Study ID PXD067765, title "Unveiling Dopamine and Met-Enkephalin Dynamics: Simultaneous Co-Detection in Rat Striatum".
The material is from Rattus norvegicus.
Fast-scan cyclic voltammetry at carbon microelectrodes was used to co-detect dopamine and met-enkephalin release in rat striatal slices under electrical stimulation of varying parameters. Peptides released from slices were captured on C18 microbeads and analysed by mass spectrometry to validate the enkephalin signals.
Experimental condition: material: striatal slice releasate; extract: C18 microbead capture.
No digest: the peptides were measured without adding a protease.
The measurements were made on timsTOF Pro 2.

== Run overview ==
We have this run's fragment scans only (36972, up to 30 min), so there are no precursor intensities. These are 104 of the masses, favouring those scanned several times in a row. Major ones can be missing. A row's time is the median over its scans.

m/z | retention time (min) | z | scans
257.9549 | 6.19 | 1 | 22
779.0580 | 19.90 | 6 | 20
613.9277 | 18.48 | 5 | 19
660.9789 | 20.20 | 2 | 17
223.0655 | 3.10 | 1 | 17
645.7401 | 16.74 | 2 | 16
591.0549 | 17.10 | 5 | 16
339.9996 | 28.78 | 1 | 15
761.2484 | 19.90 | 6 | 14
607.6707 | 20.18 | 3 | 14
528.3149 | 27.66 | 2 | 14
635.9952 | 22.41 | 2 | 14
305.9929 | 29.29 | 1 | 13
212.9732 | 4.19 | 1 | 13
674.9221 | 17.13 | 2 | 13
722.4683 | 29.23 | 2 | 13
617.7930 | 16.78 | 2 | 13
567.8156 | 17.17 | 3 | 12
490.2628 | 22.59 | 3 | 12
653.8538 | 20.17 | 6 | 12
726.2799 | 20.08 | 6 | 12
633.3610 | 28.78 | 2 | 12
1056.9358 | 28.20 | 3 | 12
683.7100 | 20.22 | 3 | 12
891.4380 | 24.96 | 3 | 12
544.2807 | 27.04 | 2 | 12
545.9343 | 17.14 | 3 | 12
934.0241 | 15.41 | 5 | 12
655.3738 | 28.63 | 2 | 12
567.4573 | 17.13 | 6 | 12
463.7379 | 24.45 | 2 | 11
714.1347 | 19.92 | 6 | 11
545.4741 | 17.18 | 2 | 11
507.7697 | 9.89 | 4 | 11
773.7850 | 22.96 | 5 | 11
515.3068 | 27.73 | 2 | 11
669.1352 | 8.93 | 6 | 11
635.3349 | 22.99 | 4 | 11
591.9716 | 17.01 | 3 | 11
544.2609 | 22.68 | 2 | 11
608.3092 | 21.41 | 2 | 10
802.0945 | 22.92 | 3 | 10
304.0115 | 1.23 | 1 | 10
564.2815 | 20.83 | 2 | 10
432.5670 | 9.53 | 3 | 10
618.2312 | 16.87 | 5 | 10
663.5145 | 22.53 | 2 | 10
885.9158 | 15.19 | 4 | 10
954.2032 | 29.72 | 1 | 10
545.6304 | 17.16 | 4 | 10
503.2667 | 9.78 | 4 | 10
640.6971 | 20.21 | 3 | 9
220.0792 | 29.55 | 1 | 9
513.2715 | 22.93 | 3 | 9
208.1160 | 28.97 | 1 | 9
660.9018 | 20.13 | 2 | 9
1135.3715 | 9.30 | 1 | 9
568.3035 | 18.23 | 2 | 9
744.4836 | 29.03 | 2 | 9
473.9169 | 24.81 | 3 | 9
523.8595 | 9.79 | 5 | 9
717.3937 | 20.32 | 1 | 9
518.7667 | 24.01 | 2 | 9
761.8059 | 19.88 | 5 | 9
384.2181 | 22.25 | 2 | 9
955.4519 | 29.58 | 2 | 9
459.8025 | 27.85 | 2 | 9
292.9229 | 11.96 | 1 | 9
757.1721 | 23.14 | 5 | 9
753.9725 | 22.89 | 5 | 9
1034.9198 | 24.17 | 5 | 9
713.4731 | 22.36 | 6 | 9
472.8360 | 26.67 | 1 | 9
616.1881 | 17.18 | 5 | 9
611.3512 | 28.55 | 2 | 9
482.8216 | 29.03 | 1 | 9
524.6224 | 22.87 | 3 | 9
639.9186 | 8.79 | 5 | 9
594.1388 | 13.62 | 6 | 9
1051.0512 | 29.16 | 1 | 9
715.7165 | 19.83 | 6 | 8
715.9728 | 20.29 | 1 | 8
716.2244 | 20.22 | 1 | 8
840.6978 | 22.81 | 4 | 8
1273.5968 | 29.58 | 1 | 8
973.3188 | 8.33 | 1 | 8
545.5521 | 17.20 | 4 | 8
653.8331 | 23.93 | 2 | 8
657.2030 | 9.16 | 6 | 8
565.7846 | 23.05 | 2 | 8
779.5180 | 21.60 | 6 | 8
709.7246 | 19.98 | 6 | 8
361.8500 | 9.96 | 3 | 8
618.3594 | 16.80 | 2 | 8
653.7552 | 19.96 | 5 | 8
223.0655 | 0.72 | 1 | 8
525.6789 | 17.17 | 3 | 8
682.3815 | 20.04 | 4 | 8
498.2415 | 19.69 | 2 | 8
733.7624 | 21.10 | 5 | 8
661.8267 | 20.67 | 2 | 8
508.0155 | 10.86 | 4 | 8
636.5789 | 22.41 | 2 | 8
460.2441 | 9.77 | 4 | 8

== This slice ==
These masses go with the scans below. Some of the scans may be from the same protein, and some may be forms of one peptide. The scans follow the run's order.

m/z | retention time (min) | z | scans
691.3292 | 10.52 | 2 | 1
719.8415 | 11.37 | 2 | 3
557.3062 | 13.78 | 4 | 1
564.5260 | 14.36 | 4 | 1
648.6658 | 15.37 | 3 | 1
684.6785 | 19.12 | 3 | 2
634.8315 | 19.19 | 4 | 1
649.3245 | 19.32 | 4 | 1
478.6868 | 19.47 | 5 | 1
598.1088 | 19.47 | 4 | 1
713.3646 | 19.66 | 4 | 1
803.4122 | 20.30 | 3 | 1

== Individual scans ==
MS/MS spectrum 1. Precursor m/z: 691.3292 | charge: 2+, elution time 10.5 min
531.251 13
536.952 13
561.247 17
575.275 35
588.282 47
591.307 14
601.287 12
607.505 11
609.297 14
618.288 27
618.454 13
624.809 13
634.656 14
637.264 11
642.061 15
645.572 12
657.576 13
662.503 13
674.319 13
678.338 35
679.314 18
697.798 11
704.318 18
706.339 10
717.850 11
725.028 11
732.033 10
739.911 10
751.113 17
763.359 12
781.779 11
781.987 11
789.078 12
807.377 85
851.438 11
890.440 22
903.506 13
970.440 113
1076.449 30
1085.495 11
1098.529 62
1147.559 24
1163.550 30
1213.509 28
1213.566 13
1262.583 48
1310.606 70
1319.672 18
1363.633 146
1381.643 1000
Fragment assignments:
| m/z | ion |
|---|---|
| 575.275 | b5 |
| 588.282 | b10++ |
| 591.307 | y5 |
| 678.338 | y6 |
| 704.318 | b6 |
| 807.377 | y7 |
| 970.440 | y8 |
| 1098.529 | y9 |
| 1213.566 | y10 |
| 1262.583 | b11 |
| 1310.606 | y11 |
| 1381.643 | precursor |
Candidate peptides:
  APDKYESREVST | 0.99
Protein: Rat myelin-associated glycoprotein (S-MAG) C-term (Q6LBV1)

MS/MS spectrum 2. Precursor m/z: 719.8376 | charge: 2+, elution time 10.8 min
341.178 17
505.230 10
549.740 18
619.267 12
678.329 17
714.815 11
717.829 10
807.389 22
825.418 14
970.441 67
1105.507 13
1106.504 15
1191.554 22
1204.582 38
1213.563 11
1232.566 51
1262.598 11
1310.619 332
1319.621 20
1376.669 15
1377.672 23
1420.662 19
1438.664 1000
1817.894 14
Compared with scan 1, this peptide measures about 57.02 Da heavier. The peaks in common include that scan's y6, y7, y8, y10 and y11. Moved by the same mass: scan 1's b11 to 1319.621 (b12 here).
Fragment assignments:
| m/z | ion |
|---|---|
| 341.178 | int PDK |
| 678.329 | y6 |
| 807.389 | y7 |
| 970.441 | y8 |
| 1204.582 | a11 |
| 1213.563 | y10 |
| 1232.566 | b11 |
| 1310.619 | y11 |
| 1319.621 | b12 |
| 1438.664 | precursor |
Candidate peptides:
  GAPDKYESREVST | 0.99
Protein: Rat myelin-associated glycoprotein (S-MAG) C-term (Q6LBV1)

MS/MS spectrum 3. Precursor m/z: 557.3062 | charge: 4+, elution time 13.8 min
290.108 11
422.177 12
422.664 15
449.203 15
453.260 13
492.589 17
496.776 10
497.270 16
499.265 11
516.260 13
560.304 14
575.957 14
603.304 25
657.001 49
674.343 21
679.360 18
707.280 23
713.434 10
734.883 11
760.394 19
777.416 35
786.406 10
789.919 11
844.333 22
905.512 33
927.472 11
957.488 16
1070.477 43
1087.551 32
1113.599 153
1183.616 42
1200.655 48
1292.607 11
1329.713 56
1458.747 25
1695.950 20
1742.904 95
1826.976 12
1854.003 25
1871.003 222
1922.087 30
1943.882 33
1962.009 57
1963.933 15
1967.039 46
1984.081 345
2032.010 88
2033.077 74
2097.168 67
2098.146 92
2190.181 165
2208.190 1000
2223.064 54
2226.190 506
Fragment assignments:
| m/z | ion |
|---|---|
| 496.776 | y16++++ |
| 603.304 | y5 |
| 674.343 | y6 |
| 1113.599 | precursor++ |
| 1200.655 | y10 |
| 1329.713 | y11 |
| 1458.747 | y12 |
| 1742.904 | y14 |
| 1871.003 | y15 |
| 1967.039 | y16-NH3 |
| 1984.081 | y16 |
| 2097.168 | y17 |
| 2098.146 | y17 isotope |
| 2226.190 | precursor |
Candidate peptides:
  ELLKRQEELERKAAELDR | 0.99
Protein: Secretory carrier-associated membrane protein 1 (Scamp1, P56603)

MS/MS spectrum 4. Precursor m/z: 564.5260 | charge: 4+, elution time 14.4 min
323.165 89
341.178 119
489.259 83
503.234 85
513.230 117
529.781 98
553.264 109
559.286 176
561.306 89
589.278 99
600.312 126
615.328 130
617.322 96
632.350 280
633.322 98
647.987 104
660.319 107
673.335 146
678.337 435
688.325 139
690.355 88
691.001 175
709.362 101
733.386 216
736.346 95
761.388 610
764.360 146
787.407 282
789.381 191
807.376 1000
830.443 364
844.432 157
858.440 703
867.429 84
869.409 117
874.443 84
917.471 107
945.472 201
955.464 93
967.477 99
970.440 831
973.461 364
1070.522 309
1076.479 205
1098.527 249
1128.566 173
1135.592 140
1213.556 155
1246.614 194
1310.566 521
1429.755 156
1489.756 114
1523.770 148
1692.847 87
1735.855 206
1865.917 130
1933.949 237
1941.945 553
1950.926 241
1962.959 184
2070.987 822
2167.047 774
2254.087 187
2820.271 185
Compared with scan 2, this peptide measures about 816.41 Da heavier. Recurring here: scan 2's y6, y7, y8 and y10.
Fragment assignments:
| m/z | ion |
|---|---|
| 341.178 | int PDK |
| 647.987 | y17+++ |
| 660.319 | y6-H2O |
| 678.337 | y6 |
| 691.001 | y18+++ |
| 789.381 | b14++ |
| 807.376 | y7 |
| 874.443 | b8 |
| 917.471 | a9 |
| 945.472 | b9 |
| 970.440 | y8 |
| 1098.527 | y9 |
| 1213.556 | y10 |
| 1941.945 | y17 |
| 2070.987 | y18 |
Candidate peptides:
  SPEFRISGAPDKYESREVST | 0.99
Protein: Rat myelin-associated glycoprotein (S-MAG) C-term (Q6LBV1)

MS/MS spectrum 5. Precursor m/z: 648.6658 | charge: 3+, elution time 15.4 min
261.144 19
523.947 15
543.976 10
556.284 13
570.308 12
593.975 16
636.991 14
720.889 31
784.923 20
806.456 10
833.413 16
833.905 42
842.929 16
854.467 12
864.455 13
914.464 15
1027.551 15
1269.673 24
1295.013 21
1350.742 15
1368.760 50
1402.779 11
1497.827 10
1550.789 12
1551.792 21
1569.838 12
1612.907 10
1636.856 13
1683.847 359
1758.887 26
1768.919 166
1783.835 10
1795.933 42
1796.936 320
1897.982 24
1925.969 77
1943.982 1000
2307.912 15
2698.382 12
Fragment assignments:
| m/z | ion |
|---|---|
| 261.144 | y2 |
| 784.923 | b14++ |
| 806.456 | y14-H2O++ |
| 833.413 | b15-H2O++ |
| 833.905 | b15-NH3++ |
| 914.464 | b8 |
| 1027.551 | b9 |
| 1269.673 | b11 |
| 1350.742 | b12-H2O |
| 1368.760 | b12 |
| 1550.789 | b14-H2O |
| 1551.792 | b14-NH3 |
| 1683.847 | b15 |
| 1758.887 | y15 |
| 1796.936 | b16 |
| 1943.982 | precursor |
Candidate peptides:
  ANESRLKDINKVAEDLE | 0.99
Protein: Spectrin alpha chain, non-erythrocytic 1 (Sptan1, P16086)

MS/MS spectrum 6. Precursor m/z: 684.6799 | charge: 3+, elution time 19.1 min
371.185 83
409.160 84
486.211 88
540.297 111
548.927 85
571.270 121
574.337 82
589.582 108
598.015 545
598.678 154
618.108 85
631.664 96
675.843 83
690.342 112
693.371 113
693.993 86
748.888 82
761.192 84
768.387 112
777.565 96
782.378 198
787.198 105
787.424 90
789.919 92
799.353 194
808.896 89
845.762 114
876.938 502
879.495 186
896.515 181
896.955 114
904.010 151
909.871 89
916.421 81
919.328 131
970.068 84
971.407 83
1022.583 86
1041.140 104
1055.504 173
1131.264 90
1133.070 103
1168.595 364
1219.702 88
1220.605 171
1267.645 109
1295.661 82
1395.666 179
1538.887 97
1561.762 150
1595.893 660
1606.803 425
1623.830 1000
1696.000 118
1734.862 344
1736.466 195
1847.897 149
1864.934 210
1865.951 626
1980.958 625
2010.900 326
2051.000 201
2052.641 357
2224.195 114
Fragment assignments:
| m/z | ion |
|---|---|
| 371.185 | int LEQ |
| 409.160 | y3 |
| 486.211 | int DLEQ |
| 690.342 | y11-NH3++ |
| 799.353 | y6 |
| 876.938 | y14++ |
| 1055.504 | y8 |
| 1168.595 | y9 |
| 1267.645 | y10 |
| 1606.803 | y13-NH3 |
| 1623.830 | y13 |
| 1734.862 | y14-H2O |
| 1847.897 | y15-H2O |
| 1865.951 | y15 |
| 1980.958 | y16 |
Candidate peptides:
  ADLEQVEVLQKKFDDFQ | 0.99
Protein: Spectrin alpha chain, non-erythrocytic 1 (Sptan1, P16086)

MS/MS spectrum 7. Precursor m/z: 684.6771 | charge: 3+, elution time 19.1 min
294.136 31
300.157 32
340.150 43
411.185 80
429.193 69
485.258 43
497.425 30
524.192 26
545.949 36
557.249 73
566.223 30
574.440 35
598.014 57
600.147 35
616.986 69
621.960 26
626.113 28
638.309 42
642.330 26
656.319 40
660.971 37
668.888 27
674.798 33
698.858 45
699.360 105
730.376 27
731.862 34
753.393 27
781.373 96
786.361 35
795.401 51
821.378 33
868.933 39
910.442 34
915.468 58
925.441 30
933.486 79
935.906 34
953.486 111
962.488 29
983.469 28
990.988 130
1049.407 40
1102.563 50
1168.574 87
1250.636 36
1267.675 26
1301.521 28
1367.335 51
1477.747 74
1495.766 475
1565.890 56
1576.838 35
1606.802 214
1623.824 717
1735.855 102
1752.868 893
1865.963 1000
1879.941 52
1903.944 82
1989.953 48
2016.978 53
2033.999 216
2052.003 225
Same precursor as scan 6 and at about the same time. Recurring here: that scan's y9, y13 and y15.
Fragment assignments:
| m/z | ion |
|---|---|
| 294.136 | y2 |
| 300.157 | b3 |
| 411.185 | b4-H2O |
| 429.193 | b4 |
| 524.192 | y4 |
| 557.249 | b5 |
| 638.309 | b6-H2O |
| 656.319 | b6 |
| 698.858 | y11++ |
| 781.373 | y6-H2O |
| 910.442 | y7-NH3 |
| 933.486 | y15++ |
| 953.486 | b16++ |
| 990.988 | y16++ |
| 1168.574 | y9 |
| 1250.636 | y10-NH3 |
| 1267.675 | y10 |
| 1477.747 | y12-H2O |
| 1495.766 | y12 |
| 1606.802 | y13-NH3 |
| 1623.824 | y13 |
| 1735.855 | y14-NH3 |
| 1752.868 | y14 |
| 1865.963 | y15 |
| 2052.003 | precursor |
Candidate peptides:
  ADLEQVEVLQKKFDDFQ | 0.99
Protein: Spectrin alpha chain, non-erythrocytic 1 (Sptan1, P16086)

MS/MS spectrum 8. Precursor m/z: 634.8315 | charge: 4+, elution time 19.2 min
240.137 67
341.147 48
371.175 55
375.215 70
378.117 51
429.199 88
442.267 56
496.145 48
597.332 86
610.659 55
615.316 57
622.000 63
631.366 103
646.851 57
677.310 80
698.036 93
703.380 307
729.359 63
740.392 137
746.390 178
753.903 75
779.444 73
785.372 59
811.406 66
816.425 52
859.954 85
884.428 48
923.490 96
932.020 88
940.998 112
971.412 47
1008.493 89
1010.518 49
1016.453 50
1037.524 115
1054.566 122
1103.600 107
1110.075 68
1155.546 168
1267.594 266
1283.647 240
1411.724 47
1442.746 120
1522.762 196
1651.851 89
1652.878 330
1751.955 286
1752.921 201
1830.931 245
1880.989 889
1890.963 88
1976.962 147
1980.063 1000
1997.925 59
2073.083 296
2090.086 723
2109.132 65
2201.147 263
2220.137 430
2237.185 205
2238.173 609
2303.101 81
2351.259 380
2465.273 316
Relative to scan 6, the neutral mass is about 484.28 Da heavier. Shifted by that mass: that scan's y6 to 1283.647 (y10 here), y9 to 1652.878 (y13 here), y10 to 1751.955 (y14 here), y16 to 2465.273 (y20 here).
Fragment assignments:
| m/z | ion |
|---|---|
| 375.215 | y3 |
| 429.199 | b4 |
| 631.366 | y5 |
| 703.380 | y17+++ |
| 746.390 | y18+++ |
| 785.372 | b7 |
| 884.428 | b8 |
| 940.998 | y15++ |
| 1008.493 | y8 |
| 1054.566 | y17++ |
| 1110.075 | y18-H2O++ |
| 1155.546 | y9 |
| 1283.647 | y10 |
| 1411.724 | y11 |
| 1522.762 | y12-NH3 |
| 1652.878 | y13 |
| 1751.955 | y14 |
| 1880.989 | y15 |
| 1980.063 | y16 |
| 2090.086 | y17-H2O |
| 2220.137 | y18-NH3 |
| 2237.185 | y18 |
| 2465.273 | y20 |
Candidate peptides:
  ADLEQVEVLQKKFDDFQKDLK | 0.98
Protein: Spectrin alpha chain, non-erythrocytic 1 (Sptan1, P16086)

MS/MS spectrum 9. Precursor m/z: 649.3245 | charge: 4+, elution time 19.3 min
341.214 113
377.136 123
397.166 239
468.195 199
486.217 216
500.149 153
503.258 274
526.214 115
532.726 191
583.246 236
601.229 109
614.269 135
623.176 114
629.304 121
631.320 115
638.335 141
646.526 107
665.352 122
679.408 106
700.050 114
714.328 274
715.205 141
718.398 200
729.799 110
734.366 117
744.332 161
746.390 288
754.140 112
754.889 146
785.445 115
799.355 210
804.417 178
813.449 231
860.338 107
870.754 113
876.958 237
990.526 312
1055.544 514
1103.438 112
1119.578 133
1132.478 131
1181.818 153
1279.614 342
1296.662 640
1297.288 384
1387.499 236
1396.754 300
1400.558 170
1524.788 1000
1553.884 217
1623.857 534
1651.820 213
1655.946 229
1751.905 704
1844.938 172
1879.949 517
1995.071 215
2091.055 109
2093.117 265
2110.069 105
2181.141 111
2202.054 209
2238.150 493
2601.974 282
Fragment assignments:
| m/z | ion |
|---|---|
| 341.214 | int VLQ |
| 397.166 | b4-H2O |
| 468.195 | b5-H2O |
| 486.217 | b5 |
| 601.229 | b6 |
| 665.352 | y16+++ |
| 714.328 | b7 |
| 746.390 | y19+++ |
| 799.355 | y6 |
| 1055.544 | y8 |
| 1296.662 | y10 |
| 1524.788 | y12 |
| 1623.857 | y13 |
| 1751.905 | y14 |
| 2091.055 | y17-H2O |
Candidate peptides:
  EEVGADLEQVEVLQKKFDDFQK | 0.90
Protein: Spectrin alpha chain, non-erythrocytic 1 (Sptan1, P16086)

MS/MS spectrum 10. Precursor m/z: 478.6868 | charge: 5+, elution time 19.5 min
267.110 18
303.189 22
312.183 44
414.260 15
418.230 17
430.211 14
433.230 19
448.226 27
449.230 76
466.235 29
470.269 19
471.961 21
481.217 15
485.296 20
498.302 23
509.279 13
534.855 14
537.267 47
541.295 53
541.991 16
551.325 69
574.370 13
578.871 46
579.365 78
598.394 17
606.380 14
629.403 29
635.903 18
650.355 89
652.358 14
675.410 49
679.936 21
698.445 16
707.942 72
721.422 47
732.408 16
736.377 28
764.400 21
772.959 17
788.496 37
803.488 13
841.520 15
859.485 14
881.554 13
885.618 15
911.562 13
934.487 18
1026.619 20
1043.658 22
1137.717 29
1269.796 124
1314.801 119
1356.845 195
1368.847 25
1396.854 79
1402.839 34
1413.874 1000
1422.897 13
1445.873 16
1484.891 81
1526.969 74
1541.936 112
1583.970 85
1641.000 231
Fragment assignments:
| m/z | ion |
|---|---|
| 267.110 | b2 |
| 448.226 | b4-H2O |
| 466.235 | b4 |
| 471.961 | y13+++ |
| 574.370 | y5 |
| 578.871 | y10++ |
| 650.355 | b6 |
| 675.410 | y6 |
| 698.445 | y13-H2O++ |
| 732.408 | b7-NH3 |
| 788.496 | y7 |
| 1026.619 | y9-NH3 |
| 1043.658 | y9 |
| 1269.796 | y11 |
| 1356.845 | y12 |
| 1396.854 | y13-NH3 |
| 1413.874 | y13 |
| 1484.891 | b15-H2O |
| 1526.969 | y14 |
| 1583.970 | y15 |
| 1641.000 | y16 |
Candidate peptides:
  HEKALAVGGLGSIIRVLTARKTV | 0.99
Protein: Actin-related protein 2/3 complex subunit 5-like protein (Arpc5l, A1L108)

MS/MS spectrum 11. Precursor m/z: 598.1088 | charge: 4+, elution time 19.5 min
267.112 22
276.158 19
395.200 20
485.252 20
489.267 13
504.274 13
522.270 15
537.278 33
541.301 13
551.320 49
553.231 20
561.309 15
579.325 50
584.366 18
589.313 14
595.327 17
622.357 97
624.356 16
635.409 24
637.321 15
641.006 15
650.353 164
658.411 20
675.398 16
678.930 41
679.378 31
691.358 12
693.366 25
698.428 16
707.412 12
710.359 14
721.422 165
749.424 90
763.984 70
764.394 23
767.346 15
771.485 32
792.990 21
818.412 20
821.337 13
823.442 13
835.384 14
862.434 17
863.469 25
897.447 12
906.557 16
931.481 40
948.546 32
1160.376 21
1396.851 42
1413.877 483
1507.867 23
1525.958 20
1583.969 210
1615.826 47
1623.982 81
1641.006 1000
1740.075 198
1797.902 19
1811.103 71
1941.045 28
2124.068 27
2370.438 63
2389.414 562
The same neutral mass as scan 10, in a different charge state and at about the same time. Recurring here: scan 10's b2, b6, y6, y13, y15 and y16.
Fragment assignments:
| m/z | ion |
|---|---|
| 267.112 | b2 |
| 395.200 | b3 |
| 551.320 | a5 |
| 561.309 | b5-H2O |
| 579.325 | b5 |
| 622.357 | a6 |
| 635.409 | y11++ |
| 650.353 | b6 |
| 675.398 | y6 |
| 678.930 | y12++ |
| 698.428 | y13-H2O++ |
| 721.422 | a7 |
| 749.424 | b7 |
| 763.984 | y14++ |
| 863.469 | b9 |
| 1396.851 | y13-NH3 |
| 1413.877 | y13 |
| 1583.969 | y15 |
| 1623.982 | y16-NH3 |
| 1641.006 | y16 |
| 1740.075 | y17 |
| 1811.103 | y18 |
| 2389.414 | precursor |
Candidate peptides:
  HEKALAVGGLGSIIRVLTARKTV | 0.99
Protein: Actin-related protein 2/3 complex subunit 5-like protein (Arpc5l, A1L108)

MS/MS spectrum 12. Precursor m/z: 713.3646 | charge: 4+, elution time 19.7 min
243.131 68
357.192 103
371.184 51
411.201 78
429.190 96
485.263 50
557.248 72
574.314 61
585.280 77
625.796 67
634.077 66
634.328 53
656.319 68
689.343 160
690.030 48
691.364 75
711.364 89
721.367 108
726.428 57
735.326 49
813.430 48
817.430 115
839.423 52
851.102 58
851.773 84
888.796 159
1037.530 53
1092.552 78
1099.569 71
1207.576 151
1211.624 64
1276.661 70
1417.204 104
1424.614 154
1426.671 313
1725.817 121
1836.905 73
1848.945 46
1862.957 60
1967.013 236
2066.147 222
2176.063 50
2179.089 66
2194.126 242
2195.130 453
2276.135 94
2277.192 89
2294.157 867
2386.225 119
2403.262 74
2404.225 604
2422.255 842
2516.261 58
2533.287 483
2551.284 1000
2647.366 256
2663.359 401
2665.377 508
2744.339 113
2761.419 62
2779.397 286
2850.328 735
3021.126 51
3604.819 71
Relative to scan 8, the neutral mass is about 314.13 Da heavier. Recurring here: scan 8's b4. Moved by the same mass, divided by the ion's charge: scan 8's y3 to 689.343 (y6 here), y13 to 1967.013 (y16 here), y15 to 2195.130 (y18 here), y16 to 2294.157 (y19 here), y17++ to 1211.624 (y20++ here).
Fragment assignments:
| m/z | ion |
|---|---|
| 243.131 | int LE |
| 371.184 | int LEQ |
| 429.190 | b4 |
| 485.263 | int QKDL |
| 557.248 | b5 |
| 574.314 | y5 |
| 656.319 | b6 |
| 689.343 | y6 |
| 691.364 | b12++ |
| 721.367 | b18+++ |
| 735.326 | y12++ |
| 813.430 | b14-H2O++ |
| 817.430 | y7 |
| 851.102 | y21+++ |
| 888.796 | y22+++ |
| 1092.552 | y9 |
| 1207.576 | y10 |
| 1211.624 | y20++ |
| 1725.817 | y14 |
| 1836.905 | y15-NH3 |
| 1967.013 | y16 |
| 2195.130 | y18 |
| 2276.135 | y19-H2O |
| 2277.192 | b19 |
| 2294.157 | y19 |
| 2404.225 | y20-H2O |
| 2422.255 | y20 |
| 2533.287 | y21-H2O |
| 2551.284 | y21 |
| 2647.366 | y22-NH3 |
| 2761.419 | y23-H2O |
| 2779.397 | y23 |
Candidate peptides:
  ADLEQVEVLQKKFDDFQKDLKANE | 0.99
Protein: Spectrin alpha chain, non-erythrocytic 1 (Sptan1, P16086)

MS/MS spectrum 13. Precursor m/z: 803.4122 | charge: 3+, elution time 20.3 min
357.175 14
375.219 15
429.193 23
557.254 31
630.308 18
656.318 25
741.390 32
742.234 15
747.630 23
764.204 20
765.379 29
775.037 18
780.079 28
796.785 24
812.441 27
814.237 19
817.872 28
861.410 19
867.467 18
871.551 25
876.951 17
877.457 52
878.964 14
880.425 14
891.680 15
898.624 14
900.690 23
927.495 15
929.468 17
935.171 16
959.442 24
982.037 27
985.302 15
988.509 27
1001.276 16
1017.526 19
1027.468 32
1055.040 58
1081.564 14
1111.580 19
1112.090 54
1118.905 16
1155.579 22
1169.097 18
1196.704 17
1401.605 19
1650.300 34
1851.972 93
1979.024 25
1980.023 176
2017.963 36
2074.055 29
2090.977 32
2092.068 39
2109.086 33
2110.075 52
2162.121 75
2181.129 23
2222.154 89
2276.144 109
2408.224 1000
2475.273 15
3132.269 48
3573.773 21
Compared with scan 8, the neutral mass is about 128.08 Da lighter. Shared peaks include that scan's b4. Moved by the same mass, divided by the ion's charge: scan 8's y8 to 880.425 (y7 here), y9 to 1027.468 (y8 here), y10 to 1155.579 (y9 here), y15++ to 876.951 (y14++ here), y16 to 1851.972 (y15 here).
Fragment assignments:
| m/z | ion |
|---|---|
| 357.175 | int EQV |
| 375.219 | y3 |
| 429.193 | b4 |
| 557.254 | b5 |
| 656.318 | b6 |
| 741.390 | y18+++ |
| 765.379 | y6 |
| 812.441 | y13++ |
| 876.951 | y14++ |
| 880.425 | y7 |
| 982.037 | y16-NH3++ |
| 1017.526 | b17++ |
| 1027.468 | y8 |
| 1055.040 | y17++ |
| 1081.564 | b18++ |
| 1111.580 | y18++ |
| 1155.579 | y9 |
| 1169.097 | y19++ |
| 1851.972 | y15 |
| 1980.023 | y16 |
| 2092.068 | y17-NH3 |
| 2109.086 | y17 |
| 2110.075 | y17 isotope |
| 2162.121 | b18 |
| 2222.154 | y18 |
| 2408.224 | precursor |
Candidate peptides:
  ADLEQVEVLQKKFDDFQKDL | 0.99
Protein: Spectrin alpha chain, non-erythrocytic 1 (Sptan1, P16086)

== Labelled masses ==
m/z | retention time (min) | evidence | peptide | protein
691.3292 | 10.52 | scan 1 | APDKYESREVST | Rat myelin-associated glycoprotein (S-MAG) C-term (Q6LBV1)
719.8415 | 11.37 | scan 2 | GAPDKYESREVST | Rat myelin-associated glycoprotein (S-MAG) C-term (Q6LBV1)
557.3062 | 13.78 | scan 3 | ELLKRQEELERKAAELDR | Scamp1
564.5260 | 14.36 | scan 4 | SPEFRISGAPDKYESREVST | Rat myelin-associated glycoprotein (S-MAG) C-term (Q6LBV1)
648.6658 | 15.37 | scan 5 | ANESRLKDINKVAEDLE | Sptan1
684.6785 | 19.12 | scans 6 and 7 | ADLEQVEVLQKKFDDFQ | Sptan1
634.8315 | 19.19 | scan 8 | ADLEQVEVLQKKFDDFQKDLK | Sptan1
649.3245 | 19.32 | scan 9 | EEVGADLEQVEVLQKKFDDFQK | Sptan1
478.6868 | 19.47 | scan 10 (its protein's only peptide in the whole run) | HEKALAVGGLGSIIRVLTARKTV | Arpc5l (rests on one peptide)
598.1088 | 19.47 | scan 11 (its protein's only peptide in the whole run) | HEKALAVGGLGSIIRVLTARKTV | Arpc5l (rests on one peptide)
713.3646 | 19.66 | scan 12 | ADLEQVEVLQKKFDDFQKDLKANE | Sptan1
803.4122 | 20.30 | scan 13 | ADLEQVEVLQKKFDDFQKDL | Sptan1

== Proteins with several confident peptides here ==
- Scans 1, 2 and 4: 3 peptides of Rat myelin-associated glycoprotein (S-MAG) C-term (Q6LBV1). These scans cover residues 141-160 of its 164 residues.
- Scans 5, 6, 7, 8, 9, 12 and 13: 6 peptides of Spectrin alpha chain, non-erythrocytic 1 (Sptan1, P16086). These scans cover residues 1117-1158 of its 2472 residues.